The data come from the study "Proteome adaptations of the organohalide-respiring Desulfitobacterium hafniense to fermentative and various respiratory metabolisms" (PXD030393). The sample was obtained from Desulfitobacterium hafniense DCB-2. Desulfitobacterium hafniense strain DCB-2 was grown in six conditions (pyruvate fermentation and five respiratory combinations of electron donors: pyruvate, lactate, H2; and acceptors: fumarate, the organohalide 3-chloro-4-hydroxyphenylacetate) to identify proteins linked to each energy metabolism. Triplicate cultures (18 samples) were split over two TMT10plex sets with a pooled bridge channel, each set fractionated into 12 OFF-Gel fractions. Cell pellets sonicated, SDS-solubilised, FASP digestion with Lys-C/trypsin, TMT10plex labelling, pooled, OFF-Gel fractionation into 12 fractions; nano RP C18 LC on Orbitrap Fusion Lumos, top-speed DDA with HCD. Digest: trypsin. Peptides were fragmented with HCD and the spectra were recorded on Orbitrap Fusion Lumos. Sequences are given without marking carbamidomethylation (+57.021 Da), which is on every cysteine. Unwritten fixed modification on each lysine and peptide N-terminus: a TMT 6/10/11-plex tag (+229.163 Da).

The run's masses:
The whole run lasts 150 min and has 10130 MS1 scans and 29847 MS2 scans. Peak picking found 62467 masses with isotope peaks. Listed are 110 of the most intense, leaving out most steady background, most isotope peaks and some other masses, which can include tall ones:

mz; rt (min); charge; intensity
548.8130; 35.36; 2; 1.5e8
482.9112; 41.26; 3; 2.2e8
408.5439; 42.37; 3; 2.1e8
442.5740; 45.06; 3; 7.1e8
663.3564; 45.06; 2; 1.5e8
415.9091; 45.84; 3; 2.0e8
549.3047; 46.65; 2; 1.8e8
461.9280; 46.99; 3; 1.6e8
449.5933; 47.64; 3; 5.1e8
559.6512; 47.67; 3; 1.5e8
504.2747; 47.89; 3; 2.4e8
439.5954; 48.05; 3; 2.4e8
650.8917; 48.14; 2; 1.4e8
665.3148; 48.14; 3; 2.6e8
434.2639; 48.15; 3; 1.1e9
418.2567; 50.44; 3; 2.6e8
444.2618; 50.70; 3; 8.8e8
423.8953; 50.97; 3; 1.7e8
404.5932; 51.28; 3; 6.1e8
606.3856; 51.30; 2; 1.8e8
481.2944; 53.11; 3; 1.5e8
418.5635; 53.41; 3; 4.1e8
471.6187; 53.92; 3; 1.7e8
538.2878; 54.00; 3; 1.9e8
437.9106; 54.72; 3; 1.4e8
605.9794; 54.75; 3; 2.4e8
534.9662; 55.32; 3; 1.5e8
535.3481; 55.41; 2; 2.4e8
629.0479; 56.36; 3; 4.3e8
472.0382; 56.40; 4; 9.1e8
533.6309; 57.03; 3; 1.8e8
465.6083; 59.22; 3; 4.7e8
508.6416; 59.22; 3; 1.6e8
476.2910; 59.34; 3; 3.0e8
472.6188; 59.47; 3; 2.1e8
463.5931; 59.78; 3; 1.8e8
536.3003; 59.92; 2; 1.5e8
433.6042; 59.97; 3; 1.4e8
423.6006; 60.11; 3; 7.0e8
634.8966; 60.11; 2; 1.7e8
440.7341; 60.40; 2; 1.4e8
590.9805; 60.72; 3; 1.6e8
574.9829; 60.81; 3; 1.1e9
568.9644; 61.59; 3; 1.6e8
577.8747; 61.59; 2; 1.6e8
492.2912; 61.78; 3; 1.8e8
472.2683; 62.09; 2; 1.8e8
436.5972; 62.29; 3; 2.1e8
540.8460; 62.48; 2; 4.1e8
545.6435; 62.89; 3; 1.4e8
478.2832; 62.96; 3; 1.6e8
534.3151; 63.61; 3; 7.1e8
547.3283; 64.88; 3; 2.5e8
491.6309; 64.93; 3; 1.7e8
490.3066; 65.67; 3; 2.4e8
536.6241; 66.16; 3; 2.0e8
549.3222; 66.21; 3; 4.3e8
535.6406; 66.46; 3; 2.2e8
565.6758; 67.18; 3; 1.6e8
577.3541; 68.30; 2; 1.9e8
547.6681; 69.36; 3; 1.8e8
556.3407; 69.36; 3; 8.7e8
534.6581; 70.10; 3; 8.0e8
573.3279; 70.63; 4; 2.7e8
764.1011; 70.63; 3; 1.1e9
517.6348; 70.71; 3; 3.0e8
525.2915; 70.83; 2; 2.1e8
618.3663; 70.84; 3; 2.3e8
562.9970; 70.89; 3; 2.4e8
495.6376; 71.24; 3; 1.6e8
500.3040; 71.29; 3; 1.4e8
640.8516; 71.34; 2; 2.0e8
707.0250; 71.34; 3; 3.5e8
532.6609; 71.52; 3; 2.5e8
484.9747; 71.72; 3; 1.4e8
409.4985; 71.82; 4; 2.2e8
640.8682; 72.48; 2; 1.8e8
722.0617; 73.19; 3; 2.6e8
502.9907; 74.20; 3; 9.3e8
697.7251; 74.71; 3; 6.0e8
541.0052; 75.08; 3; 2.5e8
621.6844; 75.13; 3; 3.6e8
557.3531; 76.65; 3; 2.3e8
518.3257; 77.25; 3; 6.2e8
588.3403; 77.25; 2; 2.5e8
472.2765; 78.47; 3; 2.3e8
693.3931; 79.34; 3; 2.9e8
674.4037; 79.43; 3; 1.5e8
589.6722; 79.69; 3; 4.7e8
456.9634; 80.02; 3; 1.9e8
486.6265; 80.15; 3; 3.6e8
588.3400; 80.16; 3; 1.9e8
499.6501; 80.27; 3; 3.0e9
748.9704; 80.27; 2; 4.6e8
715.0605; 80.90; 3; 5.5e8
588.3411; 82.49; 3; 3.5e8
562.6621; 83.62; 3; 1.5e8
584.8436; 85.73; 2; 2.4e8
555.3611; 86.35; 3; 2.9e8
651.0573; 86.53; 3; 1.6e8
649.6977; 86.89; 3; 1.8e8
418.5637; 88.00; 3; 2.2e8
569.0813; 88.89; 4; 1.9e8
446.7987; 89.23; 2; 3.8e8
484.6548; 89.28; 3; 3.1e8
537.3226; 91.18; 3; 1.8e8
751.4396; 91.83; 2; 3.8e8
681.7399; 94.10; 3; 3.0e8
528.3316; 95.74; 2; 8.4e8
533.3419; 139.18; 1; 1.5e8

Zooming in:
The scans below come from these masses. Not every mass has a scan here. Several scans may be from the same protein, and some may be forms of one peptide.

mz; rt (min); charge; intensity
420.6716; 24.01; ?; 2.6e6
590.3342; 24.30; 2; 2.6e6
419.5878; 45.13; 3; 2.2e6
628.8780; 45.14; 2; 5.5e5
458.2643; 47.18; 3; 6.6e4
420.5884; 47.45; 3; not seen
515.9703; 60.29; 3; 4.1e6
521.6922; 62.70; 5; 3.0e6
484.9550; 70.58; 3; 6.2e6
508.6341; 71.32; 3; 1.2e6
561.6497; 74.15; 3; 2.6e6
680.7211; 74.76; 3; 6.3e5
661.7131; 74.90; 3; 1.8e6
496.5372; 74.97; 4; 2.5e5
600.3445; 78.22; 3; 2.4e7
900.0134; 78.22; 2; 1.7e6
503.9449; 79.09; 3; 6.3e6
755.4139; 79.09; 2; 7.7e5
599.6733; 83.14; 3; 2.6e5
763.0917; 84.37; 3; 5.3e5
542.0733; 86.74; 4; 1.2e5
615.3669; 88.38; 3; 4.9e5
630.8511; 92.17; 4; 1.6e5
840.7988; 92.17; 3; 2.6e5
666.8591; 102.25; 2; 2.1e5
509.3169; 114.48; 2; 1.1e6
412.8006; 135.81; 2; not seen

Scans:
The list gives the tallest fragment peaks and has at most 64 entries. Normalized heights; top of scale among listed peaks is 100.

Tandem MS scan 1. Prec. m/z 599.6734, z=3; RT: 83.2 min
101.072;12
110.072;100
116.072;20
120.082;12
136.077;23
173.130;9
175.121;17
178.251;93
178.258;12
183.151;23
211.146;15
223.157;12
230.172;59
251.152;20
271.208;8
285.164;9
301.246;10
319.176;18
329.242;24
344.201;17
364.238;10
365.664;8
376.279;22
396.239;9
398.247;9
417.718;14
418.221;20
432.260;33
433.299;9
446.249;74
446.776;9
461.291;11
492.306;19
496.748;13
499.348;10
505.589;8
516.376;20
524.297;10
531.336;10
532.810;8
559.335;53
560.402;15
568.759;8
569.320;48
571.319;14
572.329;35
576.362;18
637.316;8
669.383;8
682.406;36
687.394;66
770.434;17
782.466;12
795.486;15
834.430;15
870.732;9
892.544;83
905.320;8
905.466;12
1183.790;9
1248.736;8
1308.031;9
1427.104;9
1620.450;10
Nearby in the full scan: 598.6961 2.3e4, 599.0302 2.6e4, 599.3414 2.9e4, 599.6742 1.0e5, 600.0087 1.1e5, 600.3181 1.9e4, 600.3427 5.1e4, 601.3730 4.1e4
Marked peaks: 175.121 is y1 +R, 319.176 is y3 +SG, 432.260 is y4 +I, 569.320 is y5 +H, 285.164 is y5^2, 682.406 is y6 +L, 795.486 is y7 +L, 398.247 is y7^2, 892.544 is y8 +P, 446.776 is y8^2, 446.249 is b2 +TD, 559.335 is b3 +I, 687.394 is b4 +Q, 834.430 is b5 +M(ox), 905.466 is b6 +A, 669.383 is b4-18, 770.434 is b5-64, 531.336 is a3, 183.151 is PL-28 internal, 211.146 is PL internal, 223.157 is LH-28 internal, 251.152 is LH internal, 364.238 is LLH internal, 461.291 is PLLH internal, 101.072 is immonium Q, 110.072 is immonium H, 230.172 is intact tag
Rank 1: TDIQM(ox)APLLHISGR
Confidence: 0.99
Protein: Uncharacterized protein (Dhaf_2896, B8FYJ6)

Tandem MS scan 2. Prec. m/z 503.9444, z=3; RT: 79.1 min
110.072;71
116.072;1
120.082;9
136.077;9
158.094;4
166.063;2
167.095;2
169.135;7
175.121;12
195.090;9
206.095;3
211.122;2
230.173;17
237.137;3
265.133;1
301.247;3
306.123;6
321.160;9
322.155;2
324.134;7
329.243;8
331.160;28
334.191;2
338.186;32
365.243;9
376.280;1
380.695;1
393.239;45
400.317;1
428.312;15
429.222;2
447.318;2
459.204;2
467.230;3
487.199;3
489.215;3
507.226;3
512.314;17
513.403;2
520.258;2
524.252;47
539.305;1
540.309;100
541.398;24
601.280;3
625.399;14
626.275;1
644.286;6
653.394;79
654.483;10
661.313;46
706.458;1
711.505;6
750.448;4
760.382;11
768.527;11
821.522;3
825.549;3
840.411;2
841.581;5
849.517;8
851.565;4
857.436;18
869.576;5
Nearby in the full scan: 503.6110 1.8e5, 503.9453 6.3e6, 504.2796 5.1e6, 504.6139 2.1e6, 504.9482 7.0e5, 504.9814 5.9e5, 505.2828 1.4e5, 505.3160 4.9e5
Marked peaks: 175.121 is y1 +R, 338.186 is y2 +Y, 467.230 is y3 +E, 524.252 is y4 +G, 661.313 is y5 +H, 331.160 is y5^2, 760.382 is y6 +V, 380.695 is y6^2, 857.436 is y7 +P, 429.222 is y7^2, 393.239 is b1 +Y, 540.309 is b2 +F, 653.394 is b3 +I, 750.448 is b4 +P, 849.517 is b5 +V, 158.094 is y1-17, 321.160 is y2-17, 507.226 is y4-17, 644.286 is y5-17, 322.155 is y5-18^2, 840.411 is y7-17, 365.243 is a1, 512.314 is a2, 625.399 is a3, 821.522 is a5, 167.095 is HG-28 internal, 195.090 is HG internal, 237.137 is VH internal, 306.123 is HGE-18 internal, 324.134 is HGE internal, 334.191 is PVH internal, 487.199 is HGEY internal, 520.258 is PVHGE internal, 110.072 is immonium H, 120.082 is immonium F, 136.077 is immonium Y, 230.173 is intact tag
Rank 1: YFIPVHGEYR
Confidence: 0.99
Protein: Ribonuclease J (rnj, B8FQY7)

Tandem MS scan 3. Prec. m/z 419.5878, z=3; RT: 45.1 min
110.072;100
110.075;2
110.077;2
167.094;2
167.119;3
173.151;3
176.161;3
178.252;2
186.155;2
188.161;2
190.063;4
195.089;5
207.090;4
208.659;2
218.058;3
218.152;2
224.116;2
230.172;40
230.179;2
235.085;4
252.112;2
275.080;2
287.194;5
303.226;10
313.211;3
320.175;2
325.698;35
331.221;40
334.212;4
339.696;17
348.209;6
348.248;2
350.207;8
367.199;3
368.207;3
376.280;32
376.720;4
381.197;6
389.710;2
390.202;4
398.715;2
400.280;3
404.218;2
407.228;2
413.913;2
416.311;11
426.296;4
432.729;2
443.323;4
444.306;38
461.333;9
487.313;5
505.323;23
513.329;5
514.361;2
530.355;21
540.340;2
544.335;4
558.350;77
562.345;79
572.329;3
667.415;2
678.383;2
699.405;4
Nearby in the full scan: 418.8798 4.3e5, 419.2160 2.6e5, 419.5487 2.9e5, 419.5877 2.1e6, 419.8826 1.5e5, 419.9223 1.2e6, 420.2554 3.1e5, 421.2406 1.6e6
Marked peaks: 376.280 is y1 +K, 505.323 is y2 +E, 562.345 is y3 +G, 699.405 is y4 +H, 350.207 is y4^2, 407.228 is y5^2 +N, 331.221 is b1 +T, 444.306 is b2 +I, 558.350 is b3 +N, 348.209 is b4^2 +H, 376.720 is b5^2 +G, 487.313 is y2-18, 544.335 is y3-18, 398.715 is y5-17^2, 426.296 is b2-18, 540.340 is b3-18, 678.383 is b4-17, 339.696 is b4-17^2, 368.207 is b5-17^2, 432.729 is b6-17^2, 303.226 is a1, 416.311 is a2, 530.355 is a3, 413.913 is prec-17^3, 167.094 is HG-28 internal, 195.089 is HG internal, 224.116 is NH-28 internal, 252.112 is NH internal, 110.072 is immonium H, 230.172 is intact tag
Rank 1: TINHGEK
Confidence: 0.99
Protein: Probable chemoreceptor glutamine deamidase CheD (cheD, B8FTP6)

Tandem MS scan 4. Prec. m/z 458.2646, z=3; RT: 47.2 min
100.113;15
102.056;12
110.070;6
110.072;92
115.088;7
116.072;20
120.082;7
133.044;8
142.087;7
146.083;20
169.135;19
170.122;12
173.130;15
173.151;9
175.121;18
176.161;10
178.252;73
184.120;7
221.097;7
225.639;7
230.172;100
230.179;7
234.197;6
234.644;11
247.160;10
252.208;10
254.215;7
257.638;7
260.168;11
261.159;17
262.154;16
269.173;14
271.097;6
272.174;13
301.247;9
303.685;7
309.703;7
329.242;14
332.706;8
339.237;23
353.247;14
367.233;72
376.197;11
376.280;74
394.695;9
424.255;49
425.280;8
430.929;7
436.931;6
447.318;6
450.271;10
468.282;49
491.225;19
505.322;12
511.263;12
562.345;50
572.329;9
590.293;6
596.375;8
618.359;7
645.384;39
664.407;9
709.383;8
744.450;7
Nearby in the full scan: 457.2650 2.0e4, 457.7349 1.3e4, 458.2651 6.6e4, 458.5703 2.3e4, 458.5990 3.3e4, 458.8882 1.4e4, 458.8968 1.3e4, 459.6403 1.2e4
Marked peaks: 376.280 is y1 +K, 505.322 is y2 +E, 562.345 is y3 +G, 709.383 is y4 +M(ox), 367.233 is b1 +H, 184.120 is b1^2, 468.282 is b2 +T, 234.644 is b2^2, 664.407 is b4 +PV, 332.706 is b4^2, 645.384 is y4-64, 744.450 is y5-64, 450.271 is b2-18, 225.639 is b2-18^2, 339.237 is a1, 436.931 is prec-64^3, 102.056 is immonium E, 110.072 is immonium H, 230.172 is intact tag
Rank 1: HTPVM(ox)GEK
Confidence: 0.99
Protein: Ribonuclease J (rnj, B8FQY7)

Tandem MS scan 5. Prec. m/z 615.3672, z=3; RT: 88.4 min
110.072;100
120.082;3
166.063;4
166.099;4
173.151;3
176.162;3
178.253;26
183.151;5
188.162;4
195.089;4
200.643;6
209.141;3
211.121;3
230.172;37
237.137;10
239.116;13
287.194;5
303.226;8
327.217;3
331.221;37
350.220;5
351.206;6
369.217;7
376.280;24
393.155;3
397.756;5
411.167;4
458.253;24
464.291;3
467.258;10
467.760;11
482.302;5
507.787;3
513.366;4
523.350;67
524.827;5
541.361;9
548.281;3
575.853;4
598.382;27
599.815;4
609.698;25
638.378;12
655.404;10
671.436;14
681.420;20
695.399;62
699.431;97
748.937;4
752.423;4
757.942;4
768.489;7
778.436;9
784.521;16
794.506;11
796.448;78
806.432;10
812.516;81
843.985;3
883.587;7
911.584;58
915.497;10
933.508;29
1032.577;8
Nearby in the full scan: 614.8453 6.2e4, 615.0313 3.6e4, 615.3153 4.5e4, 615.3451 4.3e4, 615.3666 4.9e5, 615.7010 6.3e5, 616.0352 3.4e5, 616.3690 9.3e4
Marked peaks: 376.280 is y1 +K, 523.350 is y2 +F, 638.378 is y3 +D, 695.399 is y4 +G, 796.448 is y5 +T, 933.508 is y6 +H, 467.258 is y6^2, 1032.577 is y7 +V, 331.221 is b1 +T, 541.361 is b3 +PL, 598.382 is b4 +G, 699.431 is b5 +T, 812.516 is b6 +I, 911.584 is b7 +V, 524.827 is b8^2 +H, 778.436 is y5-18, 915.497 is y6-18, 458.253 is y6-18^2, 507.787 is y7-18^2, 681.420 is b5-18, 794.506 is b6-18, 303.226 is a1, 513.366 is a3, 671.436 is a5, 784.521 is a6, 883.587 is a7, 209.141 is VH-28 internal, 211.121 is HT-28 internal, 237.137 is VH internal, 239.116 is HT internal, 350.220 is IVH internal, 369.217 is PLGT internal, 411.167 is HTGD internal, 482.302 is PLGTI internal, 110.072 is immonium H, 120.082 is immonium F, 230.172 is intact tag, 467.760 is y6^2 iso1
Rank 1: TPLGTIVHTGDFK
Confidence: 0.99
Protein: Ribonuclease J (rnj, B8FQY7)

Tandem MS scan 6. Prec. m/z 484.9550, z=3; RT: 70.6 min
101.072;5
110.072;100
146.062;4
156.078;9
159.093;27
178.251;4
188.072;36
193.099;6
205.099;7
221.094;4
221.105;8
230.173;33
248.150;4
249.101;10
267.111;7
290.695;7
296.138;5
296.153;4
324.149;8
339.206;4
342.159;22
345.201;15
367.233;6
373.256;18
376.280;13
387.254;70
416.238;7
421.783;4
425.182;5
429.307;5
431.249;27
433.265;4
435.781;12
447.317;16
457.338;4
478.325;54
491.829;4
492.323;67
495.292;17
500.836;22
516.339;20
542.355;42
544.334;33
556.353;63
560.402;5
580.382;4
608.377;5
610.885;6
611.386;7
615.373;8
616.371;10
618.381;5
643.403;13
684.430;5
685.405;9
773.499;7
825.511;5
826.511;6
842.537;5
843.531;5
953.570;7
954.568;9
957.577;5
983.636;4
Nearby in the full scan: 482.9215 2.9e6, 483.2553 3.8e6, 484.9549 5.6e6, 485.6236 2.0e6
Marked peaks: 205.099 is y1 +W, 342.159 is y2 +H, 345.201 is b1 +D, 416.238 is b2 +A, 773.499 is b3 +K, 387.254 is b3^2, 435.781 is b4^2 +P, 983.636 is b5 +L, 492.323 is b5^2, 556.353 is b6^2 +Q, 324.149 is y2-18, 616.371 is b7-17^2, 339.206 is PLQ internal, 429.307 is AK internal, 101.072 is immonium Q, 110.072 is immonium H, 159.093 is immonium W, 230.173 is intact tag
Rank 1: DAKPLQHW
Confidence: 0.99
Protein: Dihydropteroate synthase DHPS (Dhaf_2792, B8FX97)

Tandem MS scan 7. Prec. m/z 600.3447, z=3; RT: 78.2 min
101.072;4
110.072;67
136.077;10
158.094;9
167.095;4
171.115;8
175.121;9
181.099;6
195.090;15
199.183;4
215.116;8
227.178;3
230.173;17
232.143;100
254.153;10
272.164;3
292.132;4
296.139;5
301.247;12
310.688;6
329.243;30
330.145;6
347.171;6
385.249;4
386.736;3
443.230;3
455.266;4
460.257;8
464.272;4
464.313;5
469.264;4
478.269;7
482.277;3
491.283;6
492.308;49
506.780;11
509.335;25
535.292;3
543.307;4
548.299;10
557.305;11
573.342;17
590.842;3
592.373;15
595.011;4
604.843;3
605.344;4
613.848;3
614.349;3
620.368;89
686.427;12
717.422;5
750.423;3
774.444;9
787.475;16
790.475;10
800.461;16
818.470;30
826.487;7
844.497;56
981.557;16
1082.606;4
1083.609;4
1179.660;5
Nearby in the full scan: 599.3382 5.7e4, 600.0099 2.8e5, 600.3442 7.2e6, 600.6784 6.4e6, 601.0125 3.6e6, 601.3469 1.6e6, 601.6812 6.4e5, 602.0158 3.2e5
Marked peaks: 175.121 is y1 +R, 232.143 is y2 +G, 347.171 is y3 +D, 460.257 is y4 +L, 573.342 is y5 +L, 686.427 is y6 +I, 787.475 is y7 +T, 844.497 is y8 +G, 981.557 is y9 +H, 491.283 is y9^2, 1082.606 is y10 +T, 1179.660 is y11 +P, 329.243 is b1 +V, 492.308 is b2 +Y, 620.368 is b3 +Q, 717.422 is b4 +P, 818.470 is b5 +T, 478.269 is b6^2 +H, 506.780 is b7^2 +G, 557.305 is b8^2 +T, 613.848 is b9^2 +I, 158.094 is y1-17, 215.116 is y2-17, 330.145 is y3-17, 443.230 is y4-17, 826.487 is y8-18, 482.277 is y9-18^2, 800.461 is b5-18, 469.264 is b6-18^2, 548.299 is b8-18^2, 604.843 is b9-18^2, 301.247 is a1, 464.313 is a2, 592.373 is a3, 790.475 is a5, 167.095 is HG-28 internal, 195.090 is HG internal, 199.183 is IL-28 internal, 227.178 is IL internal, 254.153 is GTI-18 internal, 272.164 is GTI internal, 292.132 is YQ internal, 296.139 is THG internal, 385.249 is GTIL internal, 101.072 is immonium Q, 110.072 is immonium H, 136.077 is immonium Y, 230.173 is intact tag, 605.344 is b9-18^2 iso1, 614.349 is b9^2 iso1, 1083.609 is y10 iso1
Rank 1: VYQPTHGTILLDGR
Confidence: 0.99
Protein: ABC transporter related (Dhaf_4923, B8G0I1)

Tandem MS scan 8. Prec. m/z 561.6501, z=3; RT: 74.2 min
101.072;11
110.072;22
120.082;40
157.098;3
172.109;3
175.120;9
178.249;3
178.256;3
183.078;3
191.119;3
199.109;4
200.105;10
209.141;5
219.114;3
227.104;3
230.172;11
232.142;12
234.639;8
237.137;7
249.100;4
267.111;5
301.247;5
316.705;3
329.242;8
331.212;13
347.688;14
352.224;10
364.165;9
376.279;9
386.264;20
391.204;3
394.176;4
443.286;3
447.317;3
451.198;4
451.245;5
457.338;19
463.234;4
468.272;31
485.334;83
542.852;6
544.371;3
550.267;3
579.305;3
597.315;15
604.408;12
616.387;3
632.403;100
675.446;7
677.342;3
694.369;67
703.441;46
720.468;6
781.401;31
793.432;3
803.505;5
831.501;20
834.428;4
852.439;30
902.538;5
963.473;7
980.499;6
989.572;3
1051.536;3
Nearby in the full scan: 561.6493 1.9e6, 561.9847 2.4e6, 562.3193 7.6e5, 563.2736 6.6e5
Marked peaks: 175.120 is y1 +R, 232.142 is y2 +G, 331.212 is y3 +V, 468.272 is y4 +H, 234.639 is y4^2, 597.315 is y5 +E, 694.369 is y6 +P, 347.688 is y6^2, 781.401 is y7 +S, 391.204 is y7^2, 852.439 is y8 +A, 980.499 is y9 +Q, 1051.536 is y10 +A, 329.242 is b1 +V, 386.264 is b2 +G, 485.334 is b3 +V, 632.403 is b4 +F, 703.441 is b5 +A, 831.501 is b6 +Q, 902.538 is b7 +A, 989.572 is b8 +S, 451.245 is y4-17, 579.305 is y5-18, 677.342 is y6-17, 834.428 is y8-18, 963.473 is y9-17, 301.247 is a1, 457.338 is a3, 604.408 is a4, 675.446 is a5, 803.505 is a6, 157.098 is GV internal, 172.109 is AQ-28 internal, 191.119 is FA-28 internal, 199.109 is PE-28 internal, 200.105 is AQ internal, 209.141 is HV-28 internal, 219.114 is FA internal, 227.104 is PE internal, 237.137 is HV internal, 249.100 is EH-18 internal, 267.111 is EH internal, 364.165 is PEH internal, 451.198 is SPEH internal, 463.234 is PEHV internal, 101.072 is immonium Q, 110.072 is immonium H, 120.082 is immonium F, 230.172 is intact tag
Rank 1: VGVFAQASPEHVGR
Confidence: 0.99
Protein: N-(5'-phosphoribosyl)anthranilate isomerase (trpF, B8FVH4)

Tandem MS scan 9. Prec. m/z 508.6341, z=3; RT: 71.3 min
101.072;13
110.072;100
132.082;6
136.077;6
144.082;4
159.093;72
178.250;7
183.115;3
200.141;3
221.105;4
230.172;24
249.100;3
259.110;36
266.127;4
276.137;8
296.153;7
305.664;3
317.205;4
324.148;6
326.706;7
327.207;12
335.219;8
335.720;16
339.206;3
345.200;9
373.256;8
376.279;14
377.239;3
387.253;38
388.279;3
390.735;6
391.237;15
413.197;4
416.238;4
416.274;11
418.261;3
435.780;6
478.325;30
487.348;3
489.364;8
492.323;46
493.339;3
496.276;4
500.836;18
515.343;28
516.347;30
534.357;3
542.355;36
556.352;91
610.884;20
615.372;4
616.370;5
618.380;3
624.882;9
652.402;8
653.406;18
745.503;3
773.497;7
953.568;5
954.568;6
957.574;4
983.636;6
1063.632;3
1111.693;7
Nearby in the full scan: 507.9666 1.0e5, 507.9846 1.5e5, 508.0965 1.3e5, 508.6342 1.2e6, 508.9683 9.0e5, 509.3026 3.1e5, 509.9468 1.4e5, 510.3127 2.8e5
Against scan 6, the neutral mass is about 71.04 Da heavier. Recurring here: that scan's b1, b2, b3, b3^2, b4^2, b5, b5^2 and b6^2. Moved by the same mass: that scan's y1 to 276.137 (y2 here), y2 to 413.197 (y3 here).
Marked peaks: 276.137 is y2 +WA, 413.197 is y3 +H, 345.200 is b1 +D, 416.238 is b2 +A, 773.497 is b3 +K, 387.253 is b3^2, 435.780 is b4^2 +P, 983.636 is b5 +L, 492.323 is b5^2, 1111.693 is b6 +Q, 556.352 is b6^2, 624.882 is b7^2 +H, 616.370 is b7-17^2, 317.205 is a1, 745.503 is a3, 266.127 is QH internal, 296.153 is HW-28 internal, 324.148 is HW internal, 339.206 is PLQ internal, 101.072 is immonium Q, 110.072 is immonium H, 159.093 is immonium W, 230.172 is intact tag
Rank 1: DAKPLQHWA
Confidence: 0.99
Protein: Dihydropteroate synthase DHPS (Dhaf_2792, B8FX97)

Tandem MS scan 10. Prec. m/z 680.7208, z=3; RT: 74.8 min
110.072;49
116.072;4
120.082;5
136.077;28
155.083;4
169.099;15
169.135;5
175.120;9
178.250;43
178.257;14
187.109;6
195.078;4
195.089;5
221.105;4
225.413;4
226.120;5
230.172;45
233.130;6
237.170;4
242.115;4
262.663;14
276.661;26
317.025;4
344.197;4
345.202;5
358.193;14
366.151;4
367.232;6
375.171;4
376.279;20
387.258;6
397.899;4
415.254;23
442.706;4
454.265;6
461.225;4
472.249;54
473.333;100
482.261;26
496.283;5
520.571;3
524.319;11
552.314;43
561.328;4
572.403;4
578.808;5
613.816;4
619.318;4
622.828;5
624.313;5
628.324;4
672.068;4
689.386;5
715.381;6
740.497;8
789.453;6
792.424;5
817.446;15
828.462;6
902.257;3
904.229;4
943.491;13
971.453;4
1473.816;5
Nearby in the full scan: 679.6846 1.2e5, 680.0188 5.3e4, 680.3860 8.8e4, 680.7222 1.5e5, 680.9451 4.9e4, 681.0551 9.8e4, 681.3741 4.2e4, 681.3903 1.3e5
Marked peaks: 376.279 is y1 +K, 473.333 is y2 +P, 237.170 is y2^2, 572.403 is y3 +V, 740.497 is y5 +PA, 415.254 is b3 +GGA, 552.314 is b4 +H, 276.661 is b4^2, 715.381 is b5 +Y, 358.193 is b5^2, 828.462 is b6 +L, 943.491 is b7 +D, 472.249 is b7^2, 578.808 is b9^2 +VN, 387.258 is a3, 524.319 is a4, 155.083 is GP internal, 169.099 is PA internal, 226.120 is GPA internal, 242.115 is SGP internal, 110.072 is immonium H, 136.077 is immonium Y, 230.172 is intact tag
Rank 1: GGAHYLDVNSGPAVPK
Confidence: 0.99
Protein: Dihydropteroate synthase DHPS (Dhaf_2792, B8FX97)

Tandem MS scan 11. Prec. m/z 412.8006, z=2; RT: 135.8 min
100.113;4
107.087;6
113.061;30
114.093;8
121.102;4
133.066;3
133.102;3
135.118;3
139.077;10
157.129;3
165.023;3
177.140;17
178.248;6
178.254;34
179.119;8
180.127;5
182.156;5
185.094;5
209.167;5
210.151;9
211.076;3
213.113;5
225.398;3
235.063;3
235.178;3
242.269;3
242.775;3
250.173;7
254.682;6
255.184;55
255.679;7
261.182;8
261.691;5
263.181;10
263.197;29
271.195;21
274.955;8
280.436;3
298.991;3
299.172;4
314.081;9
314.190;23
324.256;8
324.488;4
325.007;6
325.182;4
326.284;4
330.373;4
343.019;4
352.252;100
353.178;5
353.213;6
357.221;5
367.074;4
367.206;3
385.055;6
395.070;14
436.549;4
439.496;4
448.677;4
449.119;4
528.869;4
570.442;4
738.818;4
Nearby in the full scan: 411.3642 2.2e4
Marked peaks: none
Rank 1: no peptide assigned

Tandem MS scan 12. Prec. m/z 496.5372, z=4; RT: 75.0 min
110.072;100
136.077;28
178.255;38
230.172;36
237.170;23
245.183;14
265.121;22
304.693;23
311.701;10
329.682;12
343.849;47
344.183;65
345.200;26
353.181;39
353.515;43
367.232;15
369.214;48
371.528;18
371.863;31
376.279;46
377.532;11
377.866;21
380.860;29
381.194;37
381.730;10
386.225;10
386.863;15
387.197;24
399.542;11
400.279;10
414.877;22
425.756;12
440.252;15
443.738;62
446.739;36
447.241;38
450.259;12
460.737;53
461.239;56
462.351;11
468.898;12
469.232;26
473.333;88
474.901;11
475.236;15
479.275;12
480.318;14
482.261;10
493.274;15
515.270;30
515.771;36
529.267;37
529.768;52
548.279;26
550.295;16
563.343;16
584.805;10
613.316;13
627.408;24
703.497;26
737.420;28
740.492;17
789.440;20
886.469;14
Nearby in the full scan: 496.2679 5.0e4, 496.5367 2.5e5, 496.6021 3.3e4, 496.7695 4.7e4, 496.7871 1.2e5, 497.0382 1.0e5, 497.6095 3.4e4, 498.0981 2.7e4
Compared with scan 10, this peptide measures about 57.02 Da lighter. Recurring here: that scan's y1, y2, y2^2 and y5. Moved by the same mass, divided by the ion's charge: that scan's b5^2 to 329.682 (b4^2 here), b7 to 886.469 (b6 here), b7^2 to 443.738 (b6^2 here), b9^2 to 550.295 (b8^2 here).
Marked peaks: 376.279 is y1 +K, 473.333 is y2 +P, 237.170 is y2^2, 740.492 is y5 +PAV, 329.682 is b4^2, 386.225 is b5^2 +L, 886.469 is b6 +D, 443.738 is b6^2, 493.274 is b7^2 +V, 550.295 is b8^2 +N, 584.805 is b9-18^2, 613.316 is b10-18^2, 110.072 is immonium H, 136.077 is immonium Y, 230.172 is intact tag
Rank 1: GAHYLDVNSGPAVPK
Confidence: 0.99
Protein: Dihydropteroate synthase DHPS (Dhaf_2792, B8FX97)

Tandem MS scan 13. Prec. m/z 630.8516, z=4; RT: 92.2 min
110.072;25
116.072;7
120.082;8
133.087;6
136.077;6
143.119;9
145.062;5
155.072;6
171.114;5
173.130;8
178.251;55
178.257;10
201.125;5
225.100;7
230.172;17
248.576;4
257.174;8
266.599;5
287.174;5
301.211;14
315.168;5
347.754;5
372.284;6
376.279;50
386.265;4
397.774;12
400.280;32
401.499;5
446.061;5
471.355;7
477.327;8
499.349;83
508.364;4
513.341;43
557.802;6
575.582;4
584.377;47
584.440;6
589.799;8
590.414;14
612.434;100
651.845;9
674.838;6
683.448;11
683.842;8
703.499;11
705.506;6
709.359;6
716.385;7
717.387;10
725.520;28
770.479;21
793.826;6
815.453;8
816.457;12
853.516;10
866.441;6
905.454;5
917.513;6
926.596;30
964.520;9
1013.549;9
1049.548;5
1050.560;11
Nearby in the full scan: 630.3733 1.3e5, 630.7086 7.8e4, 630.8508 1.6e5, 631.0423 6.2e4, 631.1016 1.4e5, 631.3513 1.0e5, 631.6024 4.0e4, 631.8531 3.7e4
Marked peaks: 376.279 is y1 +K, 513.341 is y2 +H, 257.174 is y2^2, 584.377 is y3 +A, 683.448 is y4 +V, 770.479 is y5 +S, 917.513 is y6 +M(ox), 589.799 is y8^2 +TC, 683.842 is y10^2 +ST, 301.211 is b1 +A, 400.280 is b2 +V, 499.349 is b3 +V, 612.434 is b4 +L, 725.520 is b5 +L, 926.596 is b8 +SGG, 853.516 is y6-64, 1013.549 is y7-64, 557.802 is y8-64^2, 651.845 is y10-64^2, 674.838 is y10-18^2, 372.284 is a2, 471.355 is a3, 584.440 is a4, 143.119 is GL-28 internal, 145.062 is SG internal, 171.114 is GL internal, 173.130 is LS-28 internal, 201.125 is LS internal, 315.168 is LSGG internal, 110.072 is immonium H, 230.172 is intact tag
Rank 1: AVVLLSGGLDSTTCM(ox)SVAHK
Confidence: 0.99
Protein: 7-cyano-7-deazaguanine synthase (queC, B8G1I4) (or a close relative)
Likely also present: GGEGSVVFSHILTK/3 at m/z 630.38, with 477.327 is y2, 590.414 is y3, 703.499 is y4, 716.385 is b6, 815.453 is b7

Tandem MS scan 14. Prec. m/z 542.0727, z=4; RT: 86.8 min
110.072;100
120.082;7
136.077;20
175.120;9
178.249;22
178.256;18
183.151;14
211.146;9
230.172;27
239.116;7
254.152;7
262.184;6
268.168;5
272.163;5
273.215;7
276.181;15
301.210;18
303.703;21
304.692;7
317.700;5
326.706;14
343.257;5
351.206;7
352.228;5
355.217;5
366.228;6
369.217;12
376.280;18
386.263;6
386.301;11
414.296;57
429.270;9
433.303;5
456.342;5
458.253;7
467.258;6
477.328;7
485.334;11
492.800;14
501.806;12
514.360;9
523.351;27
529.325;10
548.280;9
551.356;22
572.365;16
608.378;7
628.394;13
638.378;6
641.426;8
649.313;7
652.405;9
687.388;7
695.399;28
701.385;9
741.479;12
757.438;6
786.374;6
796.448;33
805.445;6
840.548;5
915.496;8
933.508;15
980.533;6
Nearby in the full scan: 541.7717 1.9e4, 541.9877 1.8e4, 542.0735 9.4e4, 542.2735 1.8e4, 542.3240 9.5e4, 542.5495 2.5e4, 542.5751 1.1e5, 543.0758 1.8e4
Against scan 5, the neutral mass is about 321.18 Da heavier. Recurring here: scan 5's y1, y2, y3, y4, y5, y6 and y6^2. Moved by the same mass: that scan's b1 to 652.405 (b4 here).
Marked peaks: 376.280 is y1 +K, 523.351 is y2 +F, 638.378 is y3 +D, 695.399 is y4 +G, 796.448 is y5 +T, 933.508 is y6 +H, 467.258 is y6^2, 757.438 is y12^2, 301.210 is b1 +A, 414.296 is b2 +I, 551.356 is b3 +H, 276.181 is b3^2, 652.405 is b4 +T, 326.706 is b4^2, 915.496 is y6-18, 458.253 is y6-18^2, 317.700 is b4-18^2, 366.228 is b5-18^2, 501.806 is b8-18^2, 273.215 is a1, 386.301 is a2, 183.151 is PL-28 internal, 211.146 is PL internal, 239.116 is HT internal, 254.152 is LGT-18 internal, 268.168 is PLG internal, 272.163 is LGT internal, 369.217 is TPLG internal, 110.072 is immonium H, 120.082 is immonium F, 230.172 is intact tag
Rank 1: AIHTPLGTIVHTGDFK
Confidence: 0.99
Protein: Ribonuclease J (rnj, B8FQY7)

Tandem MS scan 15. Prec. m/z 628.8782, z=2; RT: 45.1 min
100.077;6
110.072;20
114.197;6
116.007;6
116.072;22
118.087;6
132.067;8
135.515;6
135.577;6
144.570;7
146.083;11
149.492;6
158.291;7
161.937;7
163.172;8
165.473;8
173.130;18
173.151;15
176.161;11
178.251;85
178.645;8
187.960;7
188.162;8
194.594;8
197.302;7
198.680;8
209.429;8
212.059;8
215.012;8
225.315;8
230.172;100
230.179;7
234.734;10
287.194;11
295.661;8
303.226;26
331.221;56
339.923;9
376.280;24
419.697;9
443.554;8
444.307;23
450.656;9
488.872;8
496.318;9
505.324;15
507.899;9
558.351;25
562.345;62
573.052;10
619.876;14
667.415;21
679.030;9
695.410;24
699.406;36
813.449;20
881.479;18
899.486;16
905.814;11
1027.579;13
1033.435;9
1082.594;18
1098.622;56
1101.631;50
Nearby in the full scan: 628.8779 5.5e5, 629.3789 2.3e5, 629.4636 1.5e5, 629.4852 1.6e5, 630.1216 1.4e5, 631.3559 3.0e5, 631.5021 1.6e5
Same neutral mass as scan 3, at another charge and at about the same time. The peaks in common include scan 3's b1, b2, b3, y1, y2, y3 and y4.
Marked peaks: 376.280 is y1 +K, 505.324 is y2 +E, 562.345 is y3 +G, 699.406 is y4 +H, 813.449 is y5 +N, 331.221 is b1 +T, 444.307 is b2 +I, 558.351 is b3 +N, 695.410 is b4 +H, 881.479 is b6 +GE, 303.226 is a1, 667.415 is a4, 619.876 is prec-18^2, 110.072 is immonium H, 230.172 is intact tag
Rank 1: TINHGEK
Confidence: 0.99
Protein: Probable chemoreceptor glutamine deamidase CheD (cheD, B8FTP6)

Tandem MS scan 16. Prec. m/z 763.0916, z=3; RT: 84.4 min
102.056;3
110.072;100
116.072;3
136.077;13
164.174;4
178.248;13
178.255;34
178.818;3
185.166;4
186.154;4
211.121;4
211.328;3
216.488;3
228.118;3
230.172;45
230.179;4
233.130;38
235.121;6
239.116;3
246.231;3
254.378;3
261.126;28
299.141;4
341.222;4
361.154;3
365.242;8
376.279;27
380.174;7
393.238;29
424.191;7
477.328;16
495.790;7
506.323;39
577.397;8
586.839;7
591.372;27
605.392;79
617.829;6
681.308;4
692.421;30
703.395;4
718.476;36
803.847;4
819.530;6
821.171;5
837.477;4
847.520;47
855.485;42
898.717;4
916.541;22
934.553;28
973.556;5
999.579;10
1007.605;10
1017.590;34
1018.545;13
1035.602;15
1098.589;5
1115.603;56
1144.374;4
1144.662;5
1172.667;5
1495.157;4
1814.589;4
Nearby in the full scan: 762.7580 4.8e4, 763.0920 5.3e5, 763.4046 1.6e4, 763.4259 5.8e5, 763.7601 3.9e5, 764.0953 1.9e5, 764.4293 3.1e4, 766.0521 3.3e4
Marked peaks: 376.279 is y1 +K, 477.328 is y2 +T, 591.372 is y3 +N, 692.421 is y4 +T, 855.485 is y5 +Y, 1018.545 is y6 +Y, 1115.603 is y7 +P, 393.238 is b1 +Y, 506.323 is b2 +I, 605.392 is b3 +V, 718.476 is b4 +I, 847.520 is b5 +E, 934.553 is b6 +S, 1035.602 is b7 +T, 1172.667 is b8 +H, 586.839 is b8^2, 837.477 is y5-18, 617.829 is y8-18^2, 916.541 is b6-18, 1017.590 is b7-18, 365.242 is a1, 577.397 is a3, 819.530 is a5, 1007.605 is a7, 1144.662 is a8, 211.121 is TH-28 internal, 233.130 is PY-28 internal, 235.121 is HP internal, 239.116 is TH internal, 261.126 is PY internal, 424.191 is PYY internal, 102.056 is immonium E, 110.072 is immonium H, 136.077 is immonium Y, 230.172 is intact tag
Rank 1: YIVIESTHPYYTNTK
Confidence: 0.99
Protein: Peptidase M23 (Dhaf_3808, B8FRR4)

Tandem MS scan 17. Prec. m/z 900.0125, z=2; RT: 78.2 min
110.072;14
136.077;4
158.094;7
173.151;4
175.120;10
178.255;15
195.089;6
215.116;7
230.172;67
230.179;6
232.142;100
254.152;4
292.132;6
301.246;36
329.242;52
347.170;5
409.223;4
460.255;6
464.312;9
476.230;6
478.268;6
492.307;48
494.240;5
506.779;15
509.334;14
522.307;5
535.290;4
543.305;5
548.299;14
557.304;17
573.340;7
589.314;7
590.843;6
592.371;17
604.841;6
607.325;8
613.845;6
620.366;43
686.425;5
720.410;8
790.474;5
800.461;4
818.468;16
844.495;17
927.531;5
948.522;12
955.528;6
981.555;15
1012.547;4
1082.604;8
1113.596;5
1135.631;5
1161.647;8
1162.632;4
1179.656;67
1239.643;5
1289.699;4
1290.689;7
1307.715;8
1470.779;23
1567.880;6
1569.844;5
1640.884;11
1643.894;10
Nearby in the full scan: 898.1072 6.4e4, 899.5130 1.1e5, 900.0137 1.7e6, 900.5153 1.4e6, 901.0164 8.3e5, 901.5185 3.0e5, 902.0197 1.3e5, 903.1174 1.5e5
The same neutral mass as scan 7, at another charge and at about the same time. Recurring here: that scan's y3, y4, y5, y6, y8, y9, y10 and y11.
Marked peaks: 175.120 is y1 +R, 232.142 is y2 +G, 347.170 is y3 +D, 460.255 is y4 +L, 573.340 is y5 +L, 686.425 is y6 +I, 844.495 is y8 +GT, 981.555 is y9 +H, 1082.604 is y10 +T, 1179.656 is y11 +P, 1307.715 is y12 +Q, 1470.779 is y13 +Y, 329.242 is b1 +V, 492.307 is b2 +Y, 620.366 is b3 +Q, 818.468 is b5 +PT, 955.528 is b6 +H, 1012.547 is b7 +G, 506.779 is b7^2, 1113.596 is b8 +T, 557.304 is b8^2, 613.845 is b9^2 +I, 1567.880 is b12 +LLD, 158.094 is y1-17, 215.116 is y2-17, 1161.647 is y11-18, 1162.632 is y11-17, 1289.699 is y12-18, 1290.689 is y12-17, 800.461 is b5-18, 548.299 is b8-18^2, 604.841 is b9-18^2, 301.246 is a1, 464.312 is a2, 592.371 is a3, 790.474 is a5, 927.531 is a6, 195.089 is HG internal, 292.132 is YQ internal, 409.223 is HGTI internal, 494.240 is PTHGT internal, 607.325 is PTHGTI internal, 110.072 is immonium H, 136.077 is immonium Y, 230.172 is intact tag
Rank 1: VYQPTHGTILLDGR
Confidence: 0.99
Protein: ABC transporter related (Dhaf_4923, B8G0I1)

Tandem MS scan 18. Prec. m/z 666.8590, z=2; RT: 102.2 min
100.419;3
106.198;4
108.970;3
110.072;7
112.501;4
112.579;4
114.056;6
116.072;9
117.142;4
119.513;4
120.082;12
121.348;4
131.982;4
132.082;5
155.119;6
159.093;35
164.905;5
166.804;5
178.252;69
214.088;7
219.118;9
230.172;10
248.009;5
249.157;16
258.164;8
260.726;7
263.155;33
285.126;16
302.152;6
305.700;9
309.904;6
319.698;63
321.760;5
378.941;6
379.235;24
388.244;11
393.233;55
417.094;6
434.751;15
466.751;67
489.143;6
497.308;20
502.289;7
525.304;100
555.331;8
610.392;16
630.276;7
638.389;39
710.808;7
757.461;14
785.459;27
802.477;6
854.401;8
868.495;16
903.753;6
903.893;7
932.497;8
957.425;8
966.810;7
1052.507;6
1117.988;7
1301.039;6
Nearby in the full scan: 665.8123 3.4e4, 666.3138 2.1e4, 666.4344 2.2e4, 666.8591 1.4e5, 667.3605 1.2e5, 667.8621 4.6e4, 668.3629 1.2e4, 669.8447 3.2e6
Marked peaks: 116.072 is y1 +P, 302.152 is y2 +W, 388.244 is b2 +TG, 525.304 is b3 +H, 638.389 is b4 +L, 319.698 is b4^2, 785.459 is b5 +F, 393.233 is b5^2, 932.497 is b6 +M(ox), 466.751 is b6^2, 868.495 is b6-64, 497.308 is a3, 610.392 is a4, 757.461 is a5, 110.072 is immonium H, 120.082 is immonium F, 159.093 is immonium W, 230.172 is intact tag
Rank 1: TGHLFM(ox)VWP
Confidence: 0.99
Protein: Prepilin-type N-terminal cleavage/methylation domain-containing protein (Dhaf_3553, B8FQB0)

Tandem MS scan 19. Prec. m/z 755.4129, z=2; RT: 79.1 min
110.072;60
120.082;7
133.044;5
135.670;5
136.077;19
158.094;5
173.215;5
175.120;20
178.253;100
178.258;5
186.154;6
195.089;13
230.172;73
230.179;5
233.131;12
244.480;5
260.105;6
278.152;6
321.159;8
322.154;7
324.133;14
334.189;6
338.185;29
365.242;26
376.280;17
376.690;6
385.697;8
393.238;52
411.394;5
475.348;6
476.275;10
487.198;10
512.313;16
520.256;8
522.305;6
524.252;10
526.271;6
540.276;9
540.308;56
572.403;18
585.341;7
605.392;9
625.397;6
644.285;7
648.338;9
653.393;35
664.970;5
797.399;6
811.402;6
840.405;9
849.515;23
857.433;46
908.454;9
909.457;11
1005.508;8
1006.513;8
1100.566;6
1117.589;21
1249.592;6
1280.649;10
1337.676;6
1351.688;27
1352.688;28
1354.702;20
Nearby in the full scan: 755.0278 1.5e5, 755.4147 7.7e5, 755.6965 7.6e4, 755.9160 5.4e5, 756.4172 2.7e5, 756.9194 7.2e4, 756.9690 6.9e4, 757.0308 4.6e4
Same neutral mass as scan 2, in a different charge state and at about the same time. Shared peaks include that scan's b1, b2, b3, b5, y1, y2, y4 and y7.
Marked peaks: 175.120 is y1 +R, 338.185 is y2 +Y, 524.252 is y4 +GE, 857.433 is y7 +PVH, 1117.589 is y9 +FI, 393.238 is b1 +Y, 540.308 is b2 +F, 653.393 is b3 +I, 849.515 is b5 +PV, 522.305 is b7^2 +HG, 158.094 is y1-17, 321.159 is y2-17, 644.285 is y5-17, 322.154 is y5-18^2, 840.405 is y7-17, 1100.566 is y9-17, 365.242 is a1, 512.313 is a2, 625.397 is a3, 195.089 is HG internal, 324.133 is HGE internal, 334.189 is PVH internal, 487.198 is HGEY internal, 520.256 is PVHGE internal, 110.072 is immonium H, 120.082 is immonium F, 136.077 is immonium Y, 230.172 is intact tag
Rank 1: YFIPVHGEYR
Confidence: 0.99
Protein: Ribonuclease J (rnj, B8FQY7)

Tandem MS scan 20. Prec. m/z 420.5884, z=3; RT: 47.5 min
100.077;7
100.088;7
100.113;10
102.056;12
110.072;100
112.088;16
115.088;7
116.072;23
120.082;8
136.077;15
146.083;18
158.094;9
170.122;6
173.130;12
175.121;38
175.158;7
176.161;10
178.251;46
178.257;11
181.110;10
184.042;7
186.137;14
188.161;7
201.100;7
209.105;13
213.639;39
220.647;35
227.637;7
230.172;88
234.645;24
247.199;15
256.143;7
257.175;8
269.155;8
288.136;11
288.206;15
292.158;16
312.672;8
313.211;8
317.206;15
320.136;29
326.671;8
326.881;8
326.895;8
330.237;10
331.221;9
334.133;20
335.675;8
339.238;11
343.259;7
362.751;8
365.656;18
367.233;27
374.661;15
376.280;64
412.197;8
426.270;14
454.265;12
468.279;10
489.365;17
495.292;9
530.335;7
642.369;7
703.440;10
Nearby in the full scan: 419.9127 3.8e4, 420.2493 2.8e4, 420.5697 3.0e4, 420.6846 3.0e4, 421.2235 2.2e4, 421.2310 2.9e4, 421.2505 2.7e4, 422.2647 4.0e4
Marked peaks: 376.280 is y1 +K, 489.365 is y2 +I, 331.221 is b1 +T, 468.279 is b2 +H, 234.645 is b2^2, 292.158 is b3^2 +D, 335.675 is b4^2 +S, 326.671 is b4-18^2, 110.072 is immonium H, 230.172 is intact tag
Rank 1: THDSTIK
Confidence: 0.98
Protein: CRISPR-associated exonuclease Cas4 (Dhaf_2187, B8FSL0)

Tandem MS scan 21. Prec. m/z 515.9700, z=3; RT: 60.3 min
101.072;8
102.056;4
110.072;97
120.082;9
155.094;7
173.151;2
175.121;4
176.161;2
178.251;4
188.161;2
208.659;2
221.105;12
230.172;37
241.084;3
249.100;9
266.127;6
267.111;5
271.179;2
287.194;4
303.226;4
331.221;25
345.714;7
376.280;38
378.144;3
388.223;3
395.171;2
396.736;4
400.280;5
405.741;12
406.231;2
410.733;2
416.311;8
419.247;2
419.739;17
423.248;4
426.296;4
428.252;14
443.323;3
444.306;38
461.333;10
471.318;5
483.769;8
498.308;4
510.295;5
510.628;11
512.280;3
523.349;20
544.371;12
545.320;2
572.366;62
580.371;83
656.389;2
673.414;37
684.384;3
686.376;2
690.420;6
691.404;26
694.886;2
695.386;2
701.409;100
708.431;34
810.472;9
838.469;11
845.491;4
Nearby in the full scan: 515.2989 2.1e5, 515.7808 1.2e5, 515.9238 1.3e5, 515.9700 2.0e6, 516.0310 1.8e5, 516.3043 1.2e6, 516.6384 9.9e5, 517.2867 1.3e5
Marked peaks: 376.280 is y1 +K, 523.349 is y2 +F, 580.371 is y3 +G, 708.431 is y4 +Q, 845.491 is y5 +H, 423.248 is y5^2, 331.221 is b1 +T, 444.306 is b2 +I, 572.366 is b3 +Q, 701.409 is b4 +E, 838.469 is b5 +H, 419.739 is b5^2, 483.769 is b6^2 +Q, 512.280 is b7^2 +G, 690.420 is y4-18, 691.404 is y4-17, 426.296 is b2-18, 684.384 is b4-17, 410.733 is b5-18^2, 303.226 is a1, 416.311 is a2, 544.371 is a3, 673.414 is a4, 810.472 is a5, 510.295 is prec-17^3, 249.100 is EH-18 internal, 266.127 is HQ internal, 267.111 is EH internal, 395.171 is QEH internal, 101.072 is immonium Q, 102.056 is immonium E, 110.072 is immonium H, 120.082 is immonium F, 230.172 is intact tag
Rank 1: TIQEHQGFK
Confidence: 0.99
Protein: Uncharacterized protein (Dhaf_2896, B8FYJ6)

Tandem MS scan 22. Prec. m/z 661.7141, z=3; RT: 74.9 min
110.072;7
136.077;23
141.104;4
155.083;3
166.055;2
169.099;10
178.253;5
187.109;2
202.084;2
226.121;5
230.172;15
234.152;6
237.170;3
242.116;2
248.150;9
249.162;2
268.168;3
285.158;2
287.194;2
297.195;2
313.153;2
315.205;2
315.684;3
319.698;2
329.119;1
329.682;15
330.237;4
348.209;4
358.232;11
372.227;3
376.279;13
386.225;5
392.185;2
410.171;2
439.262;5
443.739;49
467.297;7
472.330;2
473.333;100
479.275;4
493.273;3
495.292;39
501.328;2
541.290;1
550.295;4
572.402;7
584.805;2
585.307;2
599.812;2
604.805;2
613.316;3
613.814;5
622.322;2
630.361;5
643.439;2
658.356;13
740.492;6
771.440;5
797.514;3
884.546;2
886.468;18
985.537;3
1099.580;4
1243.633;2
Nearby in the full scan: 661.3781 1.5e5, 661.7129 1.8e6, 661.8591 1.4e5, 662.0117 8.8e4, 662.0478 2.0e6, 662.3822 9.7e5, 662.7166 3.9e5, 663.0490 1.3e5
The same neutral mass as scan 12, in a different charge state and at about the same time. The peaks in common include that scan's b6, b6^2, b7^2, b8^2, y1, y2, y2^2 and y5.
Marked peaks: 376.279 is y1 +K, 473.333 is y2 +P, 237.170 is y2^2, 572.402 is y3 +V, 643.439 is y4 +A, 740.492 is y5 +P, 797.514 is y6 +G, 884.546 is y7 +S, 287.194 is b1 +G, 358.232 is b2 +A, 495.292 is b3 +H, 248.150 is b3^2, 658.356 is b4 +Y, 329.682 is b4^2, 771.440 is b5 +L, 386.225 is b5^2, 886.468 is b6 +D, 443.739 is b6^2, 985.537 is b7 +V, 493.273 is b7^2, 1099.580 is b8 +N, 550.295 is b8^2, 1243.633 is b10 +SG, 622.322 is b10^2, 541.290 is b8-18^2, 584.805 is b9-18^2, 613.316 is b10-18^2, 613.814 is b10-17^2, 330.237 is a2, 467.297 is a3, 630.361 is a4, 141.104 is PA-28 internal, 155.083 is GP internal, 169.099 is PA internal, 202.084 is NS internal, 226.121 is GPA internal, 242.116 is SGP internal, 268.168 is PAV internal, 313.153 is SGPA internal, 392.185 is YLD internal, 110.072 is immonium H, 136.077 is immonium Y, 230.172 is intact tag, 585.307 is b9-18^2 iso1
Rank 1: GAHYLDVNSGPAVPK
Confidence: 0.99
Protein: Dihydropteroate synthase DHPS (Dhaf_2792, B8FX97)

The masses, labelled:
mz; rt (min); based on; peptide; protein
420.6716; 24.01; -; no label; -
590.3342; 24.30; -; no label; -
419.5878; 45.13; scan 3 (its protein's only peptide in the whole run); TINHGEK; cheD (rests on one peptide)
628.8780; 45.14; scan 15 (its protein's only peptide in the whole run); TINHGEK; cheD (rests on one peptide)
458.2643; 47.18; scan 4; HTPVM(ox)GEK; rnj
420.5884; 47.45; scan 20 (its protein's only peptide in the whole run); THDSTIK; CRISPR-associated exonuclease Cas4 (B8FSL0) (rests on one peptide)
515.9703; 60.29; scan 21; TIQEHQGFK; Uncharacterized protein (B8FYJ6)
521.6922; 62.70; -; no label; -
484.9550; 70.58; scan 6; DAKPLQHW; Dihydropteroate synthase DHPS (B8FX97)
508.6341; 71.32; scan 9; DAKPLQHWA; Dihydropteroate synthase DHPS (B8FX97)
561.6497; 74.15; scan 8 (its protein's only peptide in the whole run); VGVFAQASPEHVGR; trpF (rests on one peptide)
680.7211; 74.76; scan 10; GGAHYLDVNSGPAVPK; Dihydropteroate synthase DHPS (B8FX97)
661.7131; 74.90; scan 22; GAHYLDVNSGPAVPK; Dihydropteroate synthase DHPS (B8FX97)
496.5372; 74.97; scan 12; GAHYLDVNSGPAVPK; Dihydropteroate synthase DHPS (B8FX97)
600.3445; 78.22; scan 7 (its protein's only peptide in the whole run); VYQPTHGTILLDGR; ABC transporter related (B8G0I1) (rests on one peptide)
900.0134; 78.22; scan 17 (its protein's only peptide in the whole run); VYQPTHGTILLDGR; ABC transporter related (B8G0I1) (rests on one peptide)
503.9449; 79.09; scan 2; YFIPVHGEYR; rnj
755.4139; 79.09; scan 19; YFIPVHGEYR; rnj
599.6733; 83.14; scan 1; TDIQM(ox)APLLHISGR; Uncharacterized protein (B8FYJ6)
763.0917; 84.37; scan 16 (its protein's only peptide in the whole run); YIVIESTHPYYTNTK; Peptidase M23 (B8FRR4) (rests on one peptide)
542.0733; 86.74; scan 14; AIHTPLGTIVHTGDFK; rnj
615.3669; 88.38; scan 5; TPLGTIVHTGDFK; rnj
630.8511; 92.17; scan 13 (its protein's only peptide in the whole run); AVVLLSGGLDSTTCM(ox)SVAHK; queC (or a close relative) (rests on one peptide)
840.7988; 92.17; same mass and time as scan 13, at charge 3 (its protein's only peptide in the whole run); AVVLLSGGLDSTTCM(ox)SVAHK; queC (or a close relative) (rests on one peptide)
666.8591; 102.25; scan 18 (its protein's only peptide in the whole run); TGHLFM(ox)VWP; Prepilin-type N-terminal cleavage/methylation domain-containing protein (B8FQB0) (rests on one peptide)
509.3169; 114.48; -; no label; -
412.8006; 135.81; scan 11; no label; -

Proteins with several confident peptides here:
- Scans 1 and 21: 2 peptides of Uncharacterized protein (Dhaf_2896, B8FYJ6). These scans cover residues 118-131 and 239-247 of its 285 residues.
- Scans 2, 4, 5, 14 and 19: 4 peptides of Ribonuclease J (rnj, B8FQY7). These scans cover residues 148-163, 166-173 and 383-392 of its 554 residues.
- Scans 6, 9, 10, 12 and 22: 4 peptides of Dihydropteroate synthase DHPS (Dhaf_2792, B8FX97). These scans cover residues 23-31 and 37-52 of its 264 residues.